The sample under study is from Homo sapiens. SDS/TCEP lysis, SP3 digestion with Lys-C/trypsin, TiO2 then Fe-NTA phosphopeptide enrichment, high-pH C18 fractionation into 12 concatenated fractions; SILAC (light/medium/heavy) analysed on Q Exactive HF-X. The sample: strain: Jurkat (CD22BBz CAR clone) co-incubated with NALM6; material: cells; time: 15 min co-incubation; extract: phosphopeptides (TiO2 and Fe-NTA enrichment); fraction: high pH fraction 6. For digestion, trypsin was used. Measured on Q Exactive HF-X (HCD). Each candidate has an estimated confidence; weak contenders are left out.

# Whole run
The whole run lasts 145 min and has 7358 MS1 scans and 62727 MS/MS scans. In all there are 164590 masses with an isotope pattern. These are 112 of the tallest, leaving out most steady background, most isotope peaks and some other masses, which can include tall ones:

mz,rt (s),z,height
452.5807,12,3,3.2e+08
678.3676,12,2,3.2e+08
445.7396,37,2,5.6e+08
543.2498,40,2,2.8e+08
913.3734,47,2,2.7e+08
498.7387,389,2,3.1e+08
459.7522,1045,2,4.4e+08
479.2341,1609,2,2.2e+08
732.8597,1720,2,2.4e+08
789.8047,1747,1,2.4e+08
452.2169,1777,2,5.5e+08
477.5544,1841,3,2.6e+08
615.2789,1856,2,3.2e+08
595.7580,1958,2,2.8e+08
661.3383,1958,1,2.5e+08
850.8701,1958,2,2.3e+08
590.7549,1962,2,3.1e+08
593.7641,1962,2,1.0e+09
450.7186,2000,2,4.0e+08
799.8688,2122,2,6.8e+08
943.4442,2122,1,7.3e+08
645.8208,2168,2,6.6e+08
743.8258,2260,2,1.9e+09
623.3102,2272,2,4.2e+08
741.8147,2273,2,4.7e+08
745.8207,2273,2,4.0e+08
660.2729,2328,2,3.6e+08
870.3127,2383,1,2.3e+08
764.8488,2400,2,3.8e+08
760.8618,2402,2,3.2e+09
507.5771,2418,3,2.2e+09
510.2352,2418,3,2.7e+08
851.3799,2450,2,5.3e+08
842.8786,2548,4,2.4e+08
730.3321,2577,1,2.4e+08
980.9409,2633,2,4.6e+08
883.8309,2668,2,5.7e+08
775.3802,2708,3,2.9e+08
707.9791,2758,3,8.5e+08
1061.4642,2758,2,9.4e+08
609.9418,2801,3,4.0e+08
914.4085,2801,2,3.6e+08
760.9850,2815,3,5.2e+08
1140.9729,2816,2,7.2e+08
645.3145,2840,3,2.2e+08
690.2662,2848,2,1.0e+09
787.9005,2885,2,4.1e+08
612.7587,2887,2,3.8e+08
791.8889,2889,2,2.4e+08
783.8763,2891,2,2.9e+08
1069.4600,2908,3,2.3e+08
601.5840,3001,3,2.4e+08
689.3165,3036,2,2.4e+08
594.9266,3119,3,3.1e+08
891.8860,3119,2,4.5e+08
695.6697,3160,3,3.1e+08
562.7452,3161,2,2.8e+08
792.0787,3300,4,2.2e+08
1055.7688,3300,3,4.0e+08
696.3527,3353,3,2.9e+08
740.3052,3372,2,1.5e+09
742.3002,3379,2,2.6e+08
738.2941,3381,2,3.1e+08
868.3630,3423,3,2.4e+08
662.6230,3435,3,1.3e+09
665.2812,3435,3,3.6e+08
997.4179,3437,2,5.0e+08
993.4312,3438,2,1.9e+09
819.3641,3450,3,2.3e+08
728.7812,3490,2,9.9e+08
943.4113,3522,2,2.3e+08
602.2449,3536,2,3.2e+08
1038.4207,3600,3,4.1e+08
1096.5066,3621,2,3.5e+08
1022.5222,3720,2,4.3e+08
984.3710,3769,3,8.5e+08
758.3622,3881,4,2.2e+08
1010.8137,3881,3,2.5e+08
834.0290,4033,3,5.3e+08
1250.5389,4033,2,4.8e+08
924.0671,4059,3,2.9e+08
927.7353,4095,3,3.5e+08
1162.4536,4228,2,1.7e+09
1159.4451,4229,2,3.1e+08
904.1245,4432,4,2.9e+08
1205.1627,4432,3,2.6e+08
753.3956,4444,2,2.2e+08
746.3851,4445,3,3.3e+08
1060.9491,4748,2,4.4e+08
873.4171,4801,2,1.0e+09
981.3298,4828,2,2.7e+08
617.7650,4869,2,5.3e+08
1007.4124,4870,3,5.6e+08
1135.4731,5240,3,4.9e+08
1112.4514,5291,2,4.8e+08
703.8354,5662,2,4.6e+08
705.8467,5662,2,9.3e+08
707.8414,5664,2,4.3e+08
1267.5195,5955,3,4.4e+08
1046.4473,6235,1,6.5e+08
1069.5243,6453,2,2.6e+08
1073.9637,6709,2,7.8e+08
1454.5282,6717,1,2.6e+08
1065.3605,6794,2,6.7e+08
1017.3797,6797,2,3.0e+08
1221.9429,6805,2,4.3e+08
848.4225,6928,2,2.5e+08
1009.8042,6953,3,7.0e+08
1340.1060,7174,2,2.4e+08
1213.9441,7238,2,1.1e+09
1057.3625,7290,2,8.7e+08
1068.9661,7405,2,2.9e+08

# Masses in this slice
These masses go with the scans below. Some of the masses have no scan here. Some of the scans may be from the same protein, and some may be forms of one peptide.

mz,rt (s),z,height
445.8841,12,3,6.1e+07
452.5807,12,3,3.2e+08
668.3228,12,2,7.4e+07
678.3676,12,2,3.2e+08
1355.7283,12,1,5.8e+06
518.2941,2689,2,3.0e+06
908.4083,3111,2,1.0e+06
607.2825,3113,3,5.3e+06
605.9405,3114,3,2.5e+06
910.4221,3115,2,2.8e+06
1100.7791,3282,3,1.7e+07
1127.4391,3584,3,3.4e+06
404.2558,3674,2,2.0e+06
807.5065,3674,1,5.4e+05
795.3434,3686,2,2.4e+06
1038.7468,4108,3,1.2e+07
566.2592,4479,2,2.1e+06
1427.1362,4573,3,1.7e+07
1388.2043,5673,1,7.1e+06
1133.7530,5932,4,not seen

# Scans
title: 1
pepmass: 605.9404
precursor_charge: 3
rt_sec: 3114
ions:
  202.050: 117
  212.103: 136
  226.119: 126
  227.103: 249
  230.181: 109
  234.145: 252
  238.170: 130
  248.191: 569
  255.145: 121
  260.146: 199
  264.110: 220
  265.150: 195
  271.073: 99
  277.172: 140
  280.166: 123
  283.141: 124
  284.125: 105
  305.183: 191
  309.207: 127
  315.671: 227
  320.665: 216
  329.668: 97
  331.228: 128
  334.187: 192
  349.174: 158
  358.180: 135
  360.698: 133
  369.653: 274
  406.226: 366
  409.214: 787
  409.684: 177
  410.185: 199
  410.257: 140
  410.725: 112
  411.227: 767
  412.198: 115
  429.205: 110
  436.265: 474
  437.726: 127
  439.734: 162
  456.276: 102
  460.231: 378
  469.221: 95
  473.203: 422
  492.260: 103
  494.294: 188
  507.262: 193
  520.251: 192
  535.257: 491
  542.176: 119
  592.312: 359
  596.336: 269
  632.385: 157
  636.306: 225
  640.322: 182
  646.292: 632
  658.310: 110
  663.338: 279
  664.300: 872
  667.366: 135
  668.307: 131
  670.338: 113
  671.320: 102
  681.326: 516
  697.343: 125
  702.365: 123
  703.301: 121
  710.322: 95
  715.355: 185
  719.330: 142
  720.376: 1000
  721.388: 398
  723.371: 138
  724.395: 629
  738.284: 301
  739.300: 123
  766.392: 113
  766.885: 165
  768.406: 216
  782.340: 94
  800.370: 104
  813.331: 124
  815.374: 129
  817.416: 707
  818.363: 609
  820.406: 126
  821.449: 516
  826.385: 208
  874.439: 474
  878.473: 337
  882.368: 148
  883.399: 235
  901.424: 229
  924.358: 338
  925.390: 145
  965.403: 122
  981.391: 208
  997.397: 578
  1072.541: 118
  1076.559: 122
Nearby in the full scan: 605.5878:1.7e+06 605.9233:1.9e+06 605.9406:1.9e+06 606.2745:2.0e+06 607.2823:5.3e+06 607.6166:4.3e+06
Fragment matches: 234.145 (y2) | 305.183 (y3) | 406.226 (y4) | 592.312 (y5) | 663.338 (y6) | 720.376 (y7) | 817.416 (y8) | 409.214 (y8++) | 874.439 (y9) | 437.726 (y9++) | 1072.541 (y11) | 815.374 (y16++) | 284.125 (b3) | 520.251 (b5) | 702.365 (y7-H2O) | 429.205 (y9-NH3++) | 766.392 (y16-H3PO4++) | 646.292 (b7-H3PO4) | 924.358 (b9-H2O) | 901.424 (b10-H3PO4) | 981.391 (b10-H2O) | 492.260 (a5) | 212.103 (internal-GPG) | 226.119 (internal-PGA) | 283.141 (internal-GPGA) | 334.187 (internal-PVH) | 412.198 (internal-PGAW)
Peptide call: DAPVHGS[Phospho]PTGPGAWTASK (confidence 98%)

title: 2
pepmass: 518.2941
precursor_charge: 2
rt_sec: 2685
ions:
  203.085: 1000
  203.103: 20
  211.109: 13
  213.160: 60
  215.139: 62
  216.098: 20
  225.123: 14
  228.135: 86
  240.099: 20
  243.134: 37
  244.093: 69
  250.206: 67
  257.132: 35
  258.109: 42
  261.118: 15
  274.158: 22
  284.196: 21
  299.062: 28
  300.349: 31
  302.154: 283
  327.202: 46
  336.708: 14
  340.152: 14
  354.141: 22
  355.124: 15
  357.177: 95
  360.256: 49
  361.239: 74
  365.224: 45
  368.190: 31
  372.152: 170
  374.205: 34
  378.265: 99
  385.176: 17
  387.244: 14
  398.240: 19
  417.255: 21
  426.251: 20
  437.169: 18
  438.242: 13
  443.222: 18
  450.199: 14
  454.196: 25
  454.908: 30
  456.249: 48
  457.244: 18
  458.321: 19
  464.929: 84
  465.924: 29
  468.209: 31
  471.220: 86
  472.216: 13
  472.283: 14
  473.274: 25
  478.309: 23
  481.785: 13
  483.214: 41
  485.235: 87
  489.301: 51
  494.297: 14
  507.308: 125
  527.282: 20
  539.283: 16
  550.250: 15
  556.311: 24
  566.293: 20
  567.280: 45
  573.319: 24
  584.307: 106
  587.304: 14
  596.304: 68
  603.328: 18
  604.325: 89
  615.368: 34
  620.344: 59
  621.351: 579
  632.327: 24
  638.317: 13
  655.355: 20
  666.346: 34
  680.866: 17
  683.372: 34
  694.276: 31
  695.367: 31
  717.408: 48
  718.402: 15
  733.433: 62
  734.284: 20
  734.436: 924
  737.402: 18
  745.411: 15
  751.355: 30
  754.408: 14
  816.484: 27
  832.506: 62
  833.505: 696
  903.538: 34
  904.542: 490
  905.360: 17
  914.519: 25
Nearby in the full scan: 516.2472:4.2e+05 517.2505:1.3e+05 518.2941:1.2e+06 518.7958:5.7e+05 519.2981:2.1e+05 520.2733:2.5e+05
Fragment matches: 250.206 (y2) | 378.265 (y3) | 507.308 (y4) | 621.351 (y5) | 734.436 (y6) | 833.505 (y7) | 417.255 (y7++) | 904.542 (y8) | 203.085 (b2) | 302.154 (b3) | 360.256 (y3-H2O) | 361.239 (y3-NH3) | 489.301 (y4-H2O) | 604.325 (y5-NH3) | 717.408 (y6-NH3) | 816.484 (y7-NH3) | 274.158 (a3) | 213.160 (internal-VL) | 216.098 (internal-NE-CO) | 228.135 (internal-LN) | 240.099 (internal-EQ-H2O) | 244.093 (internal-NE) | 258.109 (internal-EQ) | 284.196 (internal-AVL) | 327.202 (internal-VLN) | 354.141 (internal-NEQ-H2O) | 357.177 (internal-LNE) | 372.152 (internal-NEQ) | 398.240 (internal-AVLN) | 456.249 (internal-VLNE) | 471.220 (internal-NEQV) | 485.235 (internal-LNEQ)
Peptide call: MAVLNEQVK[Label:2H(4)] (confidence 99%)

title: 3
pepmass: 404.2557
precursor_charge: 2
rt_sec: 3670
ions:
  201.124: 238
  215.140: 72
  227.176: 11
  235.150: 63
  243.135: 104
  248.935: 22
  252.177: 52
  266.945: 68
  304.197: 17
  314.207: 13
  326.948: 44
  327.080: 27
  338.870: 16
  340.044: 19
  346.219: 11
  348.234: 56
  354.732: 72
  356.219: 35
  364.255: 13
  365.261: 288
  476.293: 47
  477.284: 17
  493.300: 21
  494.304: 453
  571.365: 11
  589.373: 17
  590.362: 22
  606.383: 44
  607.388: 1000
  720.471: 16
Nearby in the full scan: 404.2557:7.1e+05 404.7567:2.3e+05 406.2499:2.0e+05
Fragment matches: 252.177 (y2) | 365.261 (y3) | 494.304 (y4) | 607.388 (y5) | 304.197 (y5++) | 720.471 (y6) | 201.124 (b2) | 314.207 (b3) | 235.150 (y2-NH3) | 348.234 (y3-NH3) | 476.293 (y4-H2O) | 589.373 (y5-H2O) | 590.362 (y5-NH3) | 215.140 (internal-LE-CO) | 227.176 (internal-LL) | 243.135 (internal-LE) | 356.219 (internal-LLE)
Peptide call: SLLELAR[Label:13C(6)] (confidence 99%)

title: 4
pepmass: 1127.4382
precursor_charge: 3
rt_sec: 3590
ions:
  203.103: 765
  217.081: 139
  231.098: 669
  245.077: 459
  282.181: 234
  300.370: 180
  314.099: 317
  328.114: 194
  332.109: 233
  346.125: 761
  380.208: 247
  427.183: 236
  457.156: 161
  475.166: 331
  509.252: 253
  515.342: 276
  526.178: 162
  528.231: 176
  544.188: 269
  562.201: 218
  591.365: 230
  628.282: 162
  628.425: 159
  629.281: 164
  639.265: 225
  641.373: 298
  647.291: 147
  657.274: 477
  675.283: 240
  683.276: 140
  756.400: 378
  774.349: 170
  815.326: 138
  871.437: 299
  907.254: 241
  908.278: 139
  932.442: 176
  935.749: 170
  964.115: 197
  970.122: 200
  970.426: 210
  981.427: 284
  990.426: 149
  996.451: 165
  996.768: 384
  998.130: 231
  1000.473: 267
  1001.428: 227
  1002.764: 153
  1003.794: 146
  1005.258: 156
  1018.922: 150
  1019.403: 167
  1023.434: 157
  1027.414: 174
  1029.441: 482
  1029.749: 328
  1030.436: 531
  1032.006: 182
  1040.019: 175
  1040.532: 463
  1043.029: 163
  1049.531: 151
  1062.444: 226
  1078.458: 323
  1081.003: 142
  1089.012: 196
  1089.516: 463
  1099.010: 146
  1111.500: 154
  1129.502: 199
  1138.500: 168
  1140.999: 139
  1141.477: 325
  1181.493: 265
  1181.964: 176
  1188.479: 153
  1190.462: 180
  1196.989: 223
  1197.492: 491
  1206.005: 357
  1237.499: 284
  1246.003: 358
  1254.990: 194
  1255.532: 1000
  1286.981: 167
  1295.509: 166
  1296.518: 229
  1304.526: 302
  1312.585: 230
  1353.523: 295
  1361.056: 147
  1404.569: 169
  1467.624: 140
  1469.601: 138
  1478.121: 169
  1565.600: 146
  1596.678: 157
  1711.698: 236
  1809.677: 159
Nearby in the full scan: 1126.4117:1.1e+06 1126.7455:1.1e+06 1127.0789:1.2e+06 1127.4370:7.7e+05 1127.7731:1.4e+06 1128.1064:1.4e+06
Fragment matches: 380.208 (y3) | 509.252 (y4) | 641.373 (y5) | 756.400 (y6) | 871.437 (y7) | 1000.473 (y8) | 1129.502 (y9) | 1296.518 (y10) | 1353.523 (y11) | 231.098 (b2) | 346.125 (b3) | 475.166 (b4) | 562.201 (b5) | 675.283 (b6) | 774.349 (b7) | 1111.500 (y9-H2O) | 628.282 (y11-H3PO4++) | 1565.600 (y13-H3PO4) | 1809.677 (y15-H3PO4) | 1018.922 (y17-H3PO4++) | 1190.462 (y20-H3PO4++) | 1254.990 (y21-H3PO4++) | 1304.526 (y22-H3PO4++) | 1361.056 (y23-H3PO4++) | 1404.569 (y24-H3PO4++) | 328.114 (b3-H2O) | 457.156 (b4-H2O) | 544.188 (b5-H2O) | 657.274 (b6-H2O) | 203.103 (a2) | 647.291 (a6) | 314.099 (internal-DES-H2O) | 332.109 (internal-DES)
Peptide call: TEDESLVENNDNIDET[Phospho]EGS[Phospho]EEDDK[Label:2H(4)]ENDK[Label:2H(4)] (confidence 99%)

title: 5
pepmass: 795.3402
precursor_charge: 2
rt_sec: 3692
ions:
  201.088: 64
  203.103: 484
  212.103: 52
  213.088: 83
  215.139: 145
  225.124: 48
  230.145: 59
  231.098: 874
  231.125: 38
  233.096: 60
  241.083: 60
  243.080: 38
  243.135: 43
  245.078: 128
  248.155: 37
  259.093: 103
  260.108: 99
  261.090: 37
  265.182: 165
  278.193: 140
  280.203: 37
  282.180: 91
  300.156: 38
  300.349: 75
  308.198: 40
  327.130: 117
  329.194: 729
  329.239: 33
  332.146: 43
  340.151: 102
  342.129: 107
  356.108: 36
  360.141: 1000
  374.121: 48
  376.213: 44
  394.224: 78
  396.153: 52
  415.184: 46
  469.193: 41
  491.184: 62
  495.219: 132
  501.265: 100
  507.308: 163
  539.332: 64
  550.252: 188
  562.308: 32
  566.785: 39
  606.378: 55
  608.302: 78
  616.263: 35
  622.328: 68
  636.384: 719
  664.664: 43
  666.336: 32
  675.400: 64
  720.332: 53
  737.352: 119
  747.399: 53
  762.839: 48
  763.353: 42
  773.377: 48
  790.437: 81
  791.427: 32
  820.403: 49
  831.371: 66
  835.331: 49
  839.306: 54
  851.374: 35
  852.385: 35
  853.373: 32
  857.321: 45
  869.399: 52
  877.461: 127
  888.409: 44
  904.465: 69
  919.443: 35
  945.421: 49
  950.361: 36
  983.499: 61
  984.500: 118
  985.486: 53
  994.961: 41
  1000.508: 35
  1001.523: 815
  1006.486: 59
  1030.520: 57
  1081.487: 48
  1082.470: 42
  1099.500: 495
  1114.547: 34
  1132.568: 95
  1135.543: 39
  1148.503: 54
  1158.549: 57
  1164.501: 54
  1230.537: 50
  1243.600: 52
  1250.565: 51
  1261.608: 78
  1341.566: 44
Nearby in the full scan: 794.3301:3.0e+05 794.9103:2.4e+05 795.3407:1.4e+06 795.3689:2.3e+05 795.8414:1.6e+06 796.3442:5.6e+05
Fragment matches: 265.182 (y2) | 394.224 (y3) | 507.308 (y4) | 606.378 (y5) | 773.377 (y6) | 888.409 (y7) | 1099.500 (y9) | 550.252 (y9++) | 1230.537 (y10) | 231.098 (b2) | 360.141 (b3) | 491.184 (b4) | 248.155 (y2-NH3) | 376.213 (y3-H2O) | 675.400 (y6-H3PO4) | 904.465 (y8-H3PO4) | 1001.523 (y9-H3PO4) | 1081.487 (y9-H2O) | 1082.470 (y9-NH3) | 501.265 (y9-H3PO4++) | 1132.568 (y10-H3PO4) | 566.785 (y10-H3PO4++) | 1261.608 (y11-H3PO4) | 213.088 (b2-H2O) | 342.129 (b3-H2O) | 1341.566 (b12-H3PO4) | 203.103 (a2) | 332.146 (a3) | 212.103 (internal-PN) | 215.139 (internal-LE-CO) | 225.124 (internal-LE-H2O) | 233.096 (internal-EM-CO) | 241.083 (internal-EE-H2O) | 243.080 (internal-EM-H2O) | 243.135 (internal-LE) | 259.093 (internal-EE) | 261.090 (internal-EM) | 327.130 (internal-PND)
Peptide call: TEEMPNDS[Phospho]VLENK[Label:2H(4)] (confidence 99%)

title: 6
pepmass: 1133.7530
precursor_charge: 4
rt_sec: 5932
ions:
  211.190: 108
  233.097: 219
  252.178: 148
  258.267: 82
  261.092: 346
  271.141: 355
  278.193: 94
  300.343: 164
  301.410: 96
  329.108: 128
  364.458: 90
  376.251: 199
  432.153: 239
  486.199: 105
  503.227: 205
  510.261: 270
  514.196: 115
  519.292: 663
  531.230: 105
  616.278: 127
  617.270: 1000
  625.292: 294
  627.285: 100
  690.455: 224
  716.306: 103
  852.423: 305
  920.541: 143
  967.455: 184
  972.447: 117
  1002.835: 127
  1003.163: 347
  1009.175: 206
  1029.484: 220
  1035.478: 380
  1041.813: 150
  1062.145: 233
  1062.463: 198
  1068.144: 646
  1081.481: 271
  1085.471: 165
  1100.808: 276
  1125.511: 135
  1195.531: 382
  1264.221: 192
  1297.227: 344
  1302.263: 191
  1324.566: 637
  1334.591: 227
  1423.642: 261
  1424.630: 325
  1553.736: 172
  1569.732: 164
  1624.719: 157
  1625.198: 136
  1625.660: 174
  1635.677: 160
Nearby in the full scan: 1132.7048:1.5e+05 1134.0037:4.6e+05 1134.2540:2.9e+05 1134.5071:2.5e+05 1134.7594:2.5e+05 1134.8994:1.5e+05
Fragment matches: 252.178 (y2) | 510.261 (y4) | 625.292 (y5) | 852.423 (y7) | 967.455 (y8) | 1081.481 (y9) | 1195.531 (y10) | 1324.566 (y11) | 1423.642 (y12) | 1334.591 (y35+++) | 1424.630 (y38+++) | 261.092 (b2) | 432.153 (b4) | 531.230 (b5) | 514.196 (b5-NH3) | 627.285 (b6-NH3) | 233.097 (a2) | 503.227 (a5) | 271.141 (internal-NGV)
Peptide call: MENGVLGNALEGVHVEEEEGEK[Label:2H(4)]TEDES[Phospho]LVENNDNIDEEAR[Label:13C(6)] (confidence 55%); alternatively MENGVLGNALEGVHVEEEEGEK[Label:2H(4)]T[Phospho]EDESLVENNDNIDEEAR[Label:13C(6)] (confidence 35%)

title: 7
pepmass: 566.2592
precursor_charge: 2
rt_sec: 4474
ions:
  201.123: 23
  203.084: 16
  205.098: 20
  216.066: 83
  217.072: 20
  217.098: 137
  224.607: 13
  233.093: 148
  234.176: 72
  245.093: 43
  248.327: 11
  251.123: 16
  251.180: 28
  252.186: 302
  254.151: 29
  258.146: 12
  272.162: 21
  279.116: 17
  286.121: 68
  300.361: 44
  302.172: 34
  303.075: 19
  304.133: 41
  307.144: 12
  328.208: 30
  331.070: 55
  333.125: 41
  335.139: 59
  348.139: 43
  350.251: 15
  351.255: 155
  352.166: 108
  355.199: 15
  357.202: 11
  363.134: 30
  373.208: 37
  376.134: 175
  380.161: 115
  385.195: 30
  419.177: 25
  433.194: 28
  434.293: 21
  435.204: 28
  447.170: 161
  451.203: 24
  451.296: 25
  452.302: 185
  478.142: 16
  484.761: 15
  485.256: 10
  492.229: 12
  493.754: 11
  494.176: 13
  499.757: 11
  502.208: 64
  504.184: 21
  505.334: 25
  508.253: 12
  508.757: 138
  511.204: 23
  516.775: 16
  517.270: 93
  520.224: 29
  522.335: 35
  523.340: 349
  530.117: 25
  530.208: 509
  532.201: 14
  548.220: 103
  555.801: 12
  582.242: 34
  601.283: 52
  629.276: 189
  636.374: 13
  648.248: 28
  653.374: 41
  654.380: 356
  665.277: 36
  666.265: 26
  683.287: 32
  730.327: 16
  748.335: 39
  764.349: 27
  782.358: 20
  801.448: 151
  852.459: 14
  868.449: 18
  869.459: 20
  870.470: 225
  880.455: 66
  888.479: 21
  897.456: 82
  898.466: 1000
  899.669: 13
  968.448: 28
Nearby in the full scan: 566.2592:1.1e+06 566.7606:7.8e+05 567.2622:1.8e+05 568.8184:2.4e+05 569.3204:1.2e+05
Fragment matches: 252.186 (y2) | 351.255 (y3) | 452.302 (y4) | 523.340 (y5) | 654.380 (y6) | 801.448 (y7) | 968.448 (y8) | 331.070 (b2) | 478.142 (b3) | 234.176 (y2-H2O) | 434.293 (y4-H2O) | 505.334 (y5-H2O) | 636.374 (y6-H2O) | 870.470 (y8-H3PO4) | 233.093 (b2-H3PO4) | 380.161 (b3-H3PO4) | 511.204 (b4-H3PO4) | 582.242 (b5-H3PO4) | 683.287 (b6-H3PO4) | 782.358 (b7-H3PO4) | 303.075 (a2) | 517.270 (prec-H3PO4++) | 254.151 (internal-ATV-H2O) | 272.162 (internal-ATV) | 286.121 (internal-MAT-H2O) | 302.172 (internal-TVT) | 304.133 (internal-MAT) | 373.208 (internal-ATVT) | 451.203 (internal-FMAT)
Peptide call: YS[Phospho]FMATVTK[Label:2H(4)] (confidence 99%)

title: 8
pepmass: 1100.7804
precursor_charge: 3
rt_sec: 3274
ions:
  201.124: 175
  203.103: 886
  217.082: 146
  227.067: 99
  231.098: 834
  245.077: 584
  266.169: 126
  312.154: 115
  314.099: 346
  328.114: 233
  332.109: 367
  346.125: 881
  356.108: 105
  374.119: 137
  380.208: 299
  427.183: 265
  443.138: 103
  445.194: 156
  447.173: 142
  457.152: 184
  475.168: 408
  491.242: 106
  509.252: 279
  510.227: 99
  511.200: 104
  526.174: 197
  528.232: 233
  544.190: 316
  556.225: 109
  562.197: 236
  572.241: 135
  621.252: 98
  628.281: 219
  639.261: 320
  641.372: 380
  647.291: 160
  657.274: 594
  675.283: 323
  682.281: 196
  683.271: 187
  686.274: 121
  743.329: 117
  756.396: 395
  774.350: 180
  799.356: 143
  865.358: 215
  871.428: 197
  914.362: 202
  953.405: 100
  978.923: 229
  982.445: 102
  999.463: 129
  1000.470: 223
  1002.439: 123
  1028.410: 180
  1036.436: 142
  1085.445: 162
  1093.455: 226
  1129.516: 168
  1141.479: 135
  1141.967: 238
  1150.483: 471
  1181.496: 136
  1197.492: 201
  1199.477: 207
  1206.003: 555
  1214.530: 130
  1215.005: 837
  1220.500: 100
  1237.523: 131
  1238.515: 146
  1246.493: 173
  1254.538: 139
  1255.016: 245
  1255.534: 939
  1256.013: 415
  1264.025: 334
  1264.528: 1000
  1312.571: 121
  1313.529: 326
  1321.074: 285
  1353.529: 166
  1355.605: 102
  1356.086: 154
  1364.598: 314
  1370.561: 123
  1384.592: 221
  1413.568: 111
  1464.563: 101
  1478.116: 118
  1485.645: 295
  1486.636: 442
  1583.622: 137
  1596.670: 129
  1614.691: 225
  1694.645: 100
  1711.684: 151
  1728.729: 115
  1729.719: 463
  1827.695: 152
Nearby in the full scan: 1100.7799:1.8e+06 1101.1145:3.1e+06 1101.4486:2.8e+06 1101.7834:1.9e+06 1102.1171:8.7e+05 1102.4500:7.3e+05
Compared with scan 4, this peptide measures about 79.97 Da lighter. Recurring here: scan 4's y3, y4, y5, y6, y7, y8, y9 and y11.
Fragment matches: 266.169 (y2) | 380.208 (y3) | 509.252 (y4) | 641.372 (y5) | 756.396 (y6) | 871.428 (y7) | 1000.470 (y8) | 1129.516 (y9) | 1353.529 (y11) | 1583.622 (y13) | 1827.695 (y15) | 914.362 (y15++) | 1085.445 (y18++) | 1199.477 (y20++) | 1313.529 (y22++) | 1413.568 (y24++) | 1478.116 (y25++) | 231.098 (b2) | 346.125 (b3) | 475.168 (b4) | 562.197 (b5) | 675.283 (b6) | 774.350 (b7) | 1246.493 (b11) | 491.242 (y4-H2O) | 982.445 (y8-H2O) | 1255.534 (y11-H3PO4) | 628.281 (y11-H3PO4++) | 1384.592 (y12-H3PO4) | 1464.563 (y12-H2O) | 1485.645 (y13-H3PO4) | 743.329 (y13-H3PO4++) | 1614.691 (y14-H3PO4) | 1694.645 (y14-H2O) | 1729.719 (y15-H3PO4) | 865.358 (y15-H3PO4++) | 978.923 (y17-H3PO4++) | 1036.436 (y18-H3PO4++) | 1093.455 (y19-H3PO4++) | 1150.483 (y20-H3PO4++) | 1215.005 (y21-H3PO4++) | 1264.528 (y22-H3PO4++) | 1321.074 (y23-H3PO4++) | 1364.598 (y24-H3PO4++) | 1486.636 (y26-H3PO4++) | 328.114 (b3-H2O) | 457.152 (b4-H2O) | 544.190 (b5-H2O) | 657.274 (b6-H2O) | 203.103 (a2) | 447.173 (a4) | 647.291 (a6) | 201.124 (internal-SL) | 217.082 (internal-ES) | 227.067 (internal-ED-H2O) | 245.077 (internal-ED) | 314.099 (internal-DES-H2O) | 332.109 (internal-DES) | 356.108 (internal-EDE-H2O) | 374.119 (internal-EDE) | 445.194 (internal-DESL)
Peptide call: TEDESLVENNDNIDETEGS[Phospho]EEDDK[Label:2H(4)]ENDK[Label:2H(4)] (confidence 99%)

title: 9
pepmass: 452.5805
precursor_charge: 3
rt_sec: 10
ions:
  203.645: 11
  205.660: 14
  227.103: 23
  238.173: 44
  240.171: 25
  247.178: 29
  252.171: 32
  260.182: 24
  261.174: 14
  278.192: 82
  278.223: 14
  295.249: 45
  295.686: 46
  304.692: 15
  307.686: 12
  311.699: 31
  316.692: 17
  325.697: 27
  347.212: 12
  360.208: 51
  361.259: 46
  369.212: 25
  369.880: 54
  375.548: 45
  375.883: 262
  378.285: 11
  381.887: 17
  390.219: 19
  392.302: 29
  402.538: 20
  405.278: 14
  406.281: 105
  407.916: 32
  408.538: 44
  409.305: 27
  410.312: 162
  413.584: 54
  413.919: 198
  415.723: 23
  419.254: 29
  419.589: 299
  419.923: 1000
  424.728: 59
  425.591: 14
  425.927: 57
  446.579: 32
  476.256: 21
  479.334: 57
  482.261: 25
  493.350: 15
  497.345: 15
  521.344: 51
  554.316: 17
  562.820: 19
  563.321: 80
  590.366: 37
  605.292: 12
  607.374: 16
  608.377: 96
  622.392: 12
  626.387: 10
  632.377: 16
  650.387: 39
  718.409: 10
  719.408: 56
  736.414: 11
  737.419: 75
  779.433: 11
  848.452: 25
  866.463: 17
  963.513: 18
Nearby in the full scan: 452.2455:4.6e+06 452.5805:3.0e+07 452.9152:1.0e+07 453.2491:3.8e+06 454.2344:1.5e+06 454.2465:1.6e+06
Fragment matches: 410.312 (y3) | 205.660 (y3++) | 295.249 (b2) | 392.302 (b3) | 521.344 (b4) | 261.174 (b4++) | 650.387 (b5) | 325.697 (b5++) | 779.433 (b6) | 390.219 (b6++) | 479.334 (y4-H3PO4) | 240.171 (y4-H3PO4++) | 608.377 (y5-H3PO4) | 304.692 (y5-H3PO4++) | 737.419 (y6-H3PO4) | 369.212 (y6-H3PO4++) | 866.463 (y7-H3PO4) | 963.513 (y8-H3PO4) | 482.261 (y8-H3PO4++) | 278.223 (b2-NH3) | 252.171 (b4-H2O++) | 632.377 (b5-H2O) | 316.692 (b5-H2O++) | 848.452 (b7-H3PO4) | 424.728 (b7-H3PO4++) | 554.316 (b9-H3PO4++) | 493.350 (a4) | 622.392 (a5) | 419.923 (prec-H3PO4+++) | 446.579 (prec-H2O+++) | 227.103 (internal-PE) | 260.182 (internal-PR[Label:13C(6)])
Peptide call: R[Label:13C(6)]K[Label:2H(4)]PEEES[Phospho]PR[Label:13C(6)]K[Label:2H(4)] (confidence 90%)

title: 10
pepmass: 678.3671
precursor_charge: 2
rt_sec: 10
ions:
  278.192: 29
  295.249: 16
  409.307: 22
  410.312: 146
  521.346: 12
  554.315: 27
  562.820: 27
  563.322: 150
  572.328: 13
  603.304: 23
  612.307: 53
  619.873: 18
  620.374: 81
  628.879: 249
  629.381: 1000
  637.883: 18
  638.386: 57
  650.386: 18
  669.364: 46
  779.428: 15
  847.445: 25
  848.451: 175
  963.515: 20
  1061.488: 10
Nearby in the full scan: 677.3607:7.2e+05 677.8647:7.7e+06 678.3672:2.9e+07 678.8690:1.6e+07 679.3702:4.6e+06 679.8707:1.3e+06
The same neutral mass as scan 9, in a different charge state and at about the same time. The peaks in common include that scan's b2, b4, b5, b6 and y3.
Fragment matches: 410.312 (y3) | 1061.488 (y8) | 295.249 (b2) | 521.346 (b4) | 650.386 (b5) | 779.428 (b6) | 603.304 (b9++) | 963.515 (y8-H3PO4) | 848.451 (b7-H3PO4) | 554.315 (b9-H3PO4++) | 629.381 (prec-H3PO4++) | 669.364 (prec-H2O++)
Peptide call: R[Label:13C(6)]K[Label:2H(4)]PEEES[Phospho]PR[Label:13C(6)]K[Label:2H(4)] (confidence 90%)

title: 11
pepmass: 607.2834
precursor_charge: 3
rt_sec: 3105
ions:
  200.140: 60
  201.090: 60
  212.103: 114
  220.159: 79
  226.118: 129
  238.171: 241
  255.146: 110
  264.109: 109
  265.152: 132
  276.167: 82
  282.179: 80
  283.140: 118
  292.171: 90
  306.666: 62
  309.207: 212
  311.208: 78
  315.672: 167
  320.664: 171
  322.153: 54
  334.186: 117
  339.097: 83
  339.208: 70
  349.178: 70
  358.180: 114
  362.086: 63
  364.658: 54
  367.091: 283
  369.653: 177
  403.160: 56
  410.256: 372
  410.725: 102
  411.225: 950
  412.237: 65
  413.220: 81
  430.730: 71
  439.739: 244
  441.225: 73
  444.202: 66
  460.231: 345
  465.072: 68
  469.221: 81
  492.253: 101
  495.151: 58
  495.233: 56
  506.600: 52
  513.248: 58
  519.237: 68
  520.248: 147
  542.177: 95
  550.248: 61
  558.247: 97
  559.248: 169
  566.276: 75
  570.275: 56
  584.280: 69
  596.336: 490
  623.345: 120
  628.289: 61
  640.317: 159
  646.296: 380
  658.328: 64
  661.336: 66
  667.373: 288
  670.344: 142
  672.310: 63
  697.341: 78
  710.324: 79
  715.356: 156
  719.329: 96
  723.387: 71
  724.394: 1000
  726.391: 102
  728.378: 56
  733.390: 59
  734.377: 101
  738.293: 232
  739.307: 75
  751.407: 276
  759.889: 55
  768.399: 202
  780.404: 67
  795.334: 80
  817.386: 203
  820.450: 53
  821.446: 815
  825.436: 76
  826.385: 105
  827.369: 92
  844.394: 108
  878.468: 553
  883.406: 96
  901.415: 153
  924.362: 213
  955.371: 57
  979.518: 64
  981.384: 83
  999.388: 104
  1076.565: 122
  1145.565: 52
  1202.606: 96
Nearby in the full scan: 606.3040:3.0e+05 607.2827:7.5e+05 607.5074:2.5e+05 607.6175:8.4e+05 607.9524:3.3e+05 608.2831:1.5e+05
Relative to scan 1, this peptide measures about 4.03 Da heavier. The peaks in common include that scan's b5. Shifted by that mass: that scan's y2 to 238.171, y3 to 309.207, y4 to 410.256, y5 to 596.336, y6 to 667.373.
Fragment matches: 238.171 (y2) | 309.207 (y3) | 410.256 (y4) | 596.336 (y5) | 667.373 (y6) | 334.186 (y6++) | 724.394 (y7) | 821.446 (y8) | 411.225 (y8++) | 878.468 (y9) | 439.739 (y9++) | 979.518 (y10) | 1076.565 (y11) | 719.329 (y14++) | 817.386 (y16++) | 520.248 (b5) | 999.388 (b10) | 220.159 (y2-H2O) | 430.730 (y9-H2O++) | 1202.606 (y13-H3PO4) | 670.344 (y14-H3PO4++) | 710.324 (y14-H2O++) | 768.399 (y16-H3PO4++) | 646.296 (b7-H3PO4) | 844.394 (b9-H3PO4) | 924.362 (b9-H2O) | 901.415 (b10-H3PO4) | 981.384 (b10-H2O) | 212.103 (internal-GPG) | 226.118 (internal-PGA) | 283.140 (internal-GPGA) | 362.086 (internal-HGS[Phospho]) | 513.248 (internal-PGAWT) | 584.280 (internal-PGAWTA)
Peptide call: DAPVHGS[Phospho]PTGPGAWTASK[Label:2H(4)] (confidence 99%)

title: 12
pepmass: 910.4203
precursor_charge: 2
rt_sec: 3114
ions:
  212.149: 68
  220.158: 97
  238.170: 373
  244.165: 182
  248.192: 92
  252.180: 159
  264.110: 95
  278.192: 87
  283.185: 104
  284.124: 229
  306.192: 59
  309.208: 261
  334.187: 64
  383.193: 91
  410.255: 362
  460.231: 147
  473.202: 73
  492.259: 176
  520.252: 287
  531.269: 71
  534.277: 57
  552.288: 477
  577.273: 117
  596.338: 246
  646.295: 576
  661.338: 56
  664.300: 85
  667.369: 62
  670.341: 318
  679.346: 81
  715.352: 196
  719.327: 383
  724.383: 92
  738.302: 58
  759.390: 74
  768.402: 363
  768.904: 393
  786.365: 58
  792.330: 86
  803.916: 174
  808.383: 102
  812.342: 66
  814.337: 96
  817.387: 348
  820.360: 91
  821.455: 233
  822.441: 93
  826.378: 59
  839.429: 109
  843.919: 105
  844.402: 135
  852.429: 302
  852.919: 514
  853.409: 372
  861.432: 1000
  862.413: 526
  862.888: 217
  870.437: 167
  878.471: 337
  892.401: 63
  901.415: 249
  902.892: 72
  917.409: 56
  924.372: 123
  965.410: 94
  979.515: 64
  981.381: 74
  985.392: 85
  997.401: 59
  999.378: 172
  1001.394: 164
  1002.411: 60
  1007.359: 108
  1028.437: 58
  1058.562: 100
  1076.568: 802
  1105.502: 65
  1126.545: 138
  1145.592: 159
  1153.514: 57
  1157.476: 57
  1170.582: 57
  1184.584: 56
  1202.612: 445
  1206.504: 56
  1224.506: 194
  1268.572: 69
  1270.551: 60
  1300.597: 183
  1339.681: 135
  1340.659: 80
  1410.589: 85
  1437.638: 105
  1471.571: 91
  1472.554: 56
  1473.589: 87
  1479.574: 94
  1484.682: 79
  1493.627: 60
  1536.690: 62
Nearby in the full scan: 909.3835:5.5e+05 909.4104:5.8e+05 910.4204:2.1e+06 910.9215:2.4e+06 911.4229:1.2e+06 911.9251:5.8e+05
Same neutral mass as scan 11, in a different charge state and at about the same time. Recurring here: scan 11's y4, y5, y6, y9, y10, y11, y14++ and y16++.
Fragment matches: 238.170 (y2) | 309.208 (y3) | 410.255 (y4) | 596.338 (y5) | 667.369 (y6) | 878.471 (y9) | 979.515 (y10) | 1076.568 (y11) | 1300.597 (y13) | 1437.638 (y14) | 719.327 (y14++) | 817.387 (y16++) | 284.124 (b3) | 383.193 (b4) | 520.252 (b5) | 577.273 (b6) | 1224.506 (b13) | 1410.589 (b14) | 220.158 (y2-H2O) | 1058.562 (y11-H2O) | 1145.592 (y12-H3PO4) | 1202.612 (y13-H3PO4) | 1339.681 (y14-H3PO4) | 670.341 (y14-H3PO4++) | 768.402 (y16-H3PO4++) | 808.383 (y16-H2O++) | 803.916 (y17-H3PO4++) | 646.295 (b7-H3PO4) | 844.402 (b9-H3PO4) | 981.381 (b10-H2O) | 1206.504 (b13-H2O) | 1493.627 (b15-H2O) | 1484.682 (b16-H3PO4) | 786.365 (b17-H3PO4++) | 492.259 (a5) | 861.432 (prec-H3PO4++) | 901.415 (prec-H2O++) | 334.187 (internal-PVH) | 768.904 (y16-H3PO4++ isotope)
Peptide call: DAPVHGS[Phospho]PTGPGAWTASK[Label:2H(4)] (confidence 99%)

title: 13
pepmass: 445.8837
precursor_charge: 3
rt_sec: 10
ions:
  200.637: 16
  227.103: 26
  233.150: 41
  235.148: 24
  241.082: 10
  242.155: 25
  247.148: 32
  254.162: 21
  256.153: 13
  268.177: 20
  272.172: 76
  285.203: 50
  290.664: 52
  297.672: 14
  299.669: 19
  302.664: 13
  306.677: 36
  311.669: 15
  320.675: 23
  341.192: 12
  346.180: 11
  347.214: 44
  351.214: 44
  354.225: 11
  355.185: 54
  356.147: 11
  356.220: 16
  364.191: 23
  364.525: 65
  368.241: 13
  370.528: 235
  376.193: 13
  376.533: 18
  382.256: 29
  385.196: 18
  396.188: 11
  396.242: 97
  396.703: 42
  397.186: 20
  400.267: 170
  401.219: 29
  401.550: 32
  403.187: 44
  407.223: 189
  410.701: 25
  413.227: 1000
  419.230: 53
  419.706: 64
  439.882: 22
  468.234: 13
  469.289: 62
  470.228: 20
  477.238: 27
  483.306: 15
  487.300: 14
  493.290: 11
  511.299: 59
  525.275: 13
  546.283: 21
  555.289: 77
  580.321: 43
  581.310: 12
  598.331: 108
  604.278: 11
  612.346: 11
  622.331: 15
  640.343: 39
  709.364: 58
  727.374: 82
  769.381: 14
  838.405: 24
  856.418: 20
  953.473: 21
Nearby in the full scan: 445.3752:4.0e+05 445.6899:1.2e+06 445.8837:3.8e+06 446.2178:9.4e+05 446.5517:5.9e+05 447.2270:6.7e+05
Fragment matches: 400.267 (y3) | 200.637 (y3++) | 285.203 (b2) | 382.256 (b3) | 511.299 (b4) | 256.153 (b4++) | 640.343 (b5) | 320.675 (b5++) | 769.381 (b6) | 385.196 (b6++) | 469.289 (y4-H3PO4) | 235.148 (y4-H3PO4++) | 598.331 (y5-H3PO4) | 299.669 (y5-H3PO4++) | 727.374 (y6-H3PO4) | 364.191 (y6-H3PO4++) | 856.418 (y7-H3PO4) | 953.473 (y8-H3PO4) | 477.238 (y8-H3PO4++) | 268.177 (b2-NH3) | 493.290 (b4-H2O) | 247.148 (b4-H2O++) | 622.331 (b5-H2O) | 311.669 (b5-H2O++) | 376.193 (b6-H2O++) | 838.405 (b7-H3PO4) | 419.706 (b7-H3PO4++) | 468.234 (b8-H3PO4++) | 546.283 (b9-H3PO4++) | 483.306 (a4) | 612.346 (a5) | 413.227 (prec-H3PO4+++) | 439.882 (prec-H2O+++) | 227.103 (internal-PE) | 254.162 (internal-PR) | 356.147 (internal-PEE)
Peptide call: RKPEEES[Phospho]PRK (confidence 90%)

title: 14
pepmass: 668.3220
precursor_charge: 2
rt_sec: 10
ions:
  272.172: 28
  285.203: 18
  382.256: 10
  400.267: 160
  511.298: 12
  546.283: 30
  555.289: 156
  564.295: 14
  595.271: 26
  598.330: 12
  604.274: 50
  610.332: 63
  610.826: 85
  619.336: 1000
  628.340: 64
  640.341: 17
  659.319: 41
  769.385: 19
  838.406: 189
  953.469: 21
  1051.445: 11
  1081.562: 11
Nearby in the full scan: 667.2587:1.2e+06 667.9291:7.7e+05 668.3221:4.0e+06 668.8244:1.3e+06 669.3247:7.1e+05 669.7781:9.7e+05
Same neutral mass as scan 13, at another charge and at about the same time. Recurring here: that scan's b2, b3, b4, b5, b6 and y3.
Fragment matches: 400.267 (y3) | 1051.445 (y8) | 285.203 (b2) | 382.256 (b3) | 511.298 (b4) | 640.341 (b5) | 769.385 (b6) | 595.271 (b9++) | 598.330 (y5-H3PO4) | 953.469 (y8-H3PO4) | 1081.562 (y9-H3PO4) | 838.406 (b7-H3PO4) | 546.283 (b9-H3PO4++) | 619.336 (prec-H3PO4++) | 659.319 (prec-H2O++)
Peptide call: RKPEEES[Phospho]PRK (confidence 90%)

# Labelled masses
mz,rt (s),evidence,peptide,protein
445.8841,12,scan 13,RKPEEES[Phospho]PRK,NASP
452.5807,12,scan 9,R[Label:13C(6)]K[Label:2H(4)]PEEES[Phospho]PR[Label:13C(6)]K[Label:2H(4)],NASP
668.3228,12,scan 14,RKPEEES[Phospho]PRK,NASP
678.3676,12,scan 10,R[Label:13C(6)]K[Label:2H(4)]PEEES[Phospho]PR[Label:13C(6)]K[Label:2H(4)],NASP
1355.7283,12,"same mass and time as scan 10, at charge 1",R[Label:13C(6)]K[Label:2H(4)]PEEES[Phospho]PR[Label:13C(6)]K[Label:2H(4)],NASP
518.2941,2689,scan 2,MAVLNEQVK[Label:2H(4)],NASP
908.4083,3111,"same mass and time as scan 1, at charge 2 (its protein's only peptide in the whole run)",DAPVHGS[Phospho]PTGPGAWTASK,PDCD2L (rests on one peptide)
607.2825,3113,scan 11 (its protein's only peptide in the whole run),DAPVHGS[Phospho]PTGPGAWTASK[Label:2H(4)],PDCD2L (rests on one peptide)
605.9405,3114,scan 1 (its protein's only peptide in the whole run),DAPVHGS[Phospho]PTGPGAWTASK,PDCD2L (rests on one peptide)
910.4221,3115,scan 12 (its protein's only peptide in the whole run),DAPVHGS[Phospho]PTGPGAWTASK[Label:2H(4)],PDCD2L (rests on one peptide)
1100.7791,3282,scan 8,TEDESLVENNDNIDETEGS[Phospho]EEDDK[Label:2H(4)]ENDK[Label:2H(4)],a variant or close relative of NASP
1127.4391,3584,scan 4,TEDESLVENNDNIDET[Phospho]EGS[Phospho]EEDDK[Label:2H(4)]ENDK[Label:2H(4)],a variant or close relative of NASP
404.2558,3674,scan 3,SLLELAR[Label:13C(6)],NASP
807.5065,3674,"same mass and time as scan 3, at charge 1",SLLELAR[Label:13C(6)],NASP
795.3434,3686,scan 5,TEEMPNDS[Phospho]VLENK[Label:2H(4)],NASP
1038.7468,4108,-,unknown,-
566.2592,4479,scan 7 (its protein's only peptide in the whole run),YS[Phospho]FMATVTK[Label:2H(4)],AHCYL1 (rests on one peptide)
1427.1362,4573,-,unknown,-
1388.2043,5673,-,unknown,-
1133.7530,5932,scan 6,MENGVLGNALEGVHVEEEEGEK[Label:2H(4)]TEDES[Phospho]LVENNDNIDEEAR[Label:13C(6)] (site uncertain),NASP

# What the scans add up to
- Scans 2, 3, 4, 5, 6, 8, 9, 10, 13 and 14: 6 peptides of Nuclear autoantigenic sperm protein (NASP, P49321) or of its close relatives.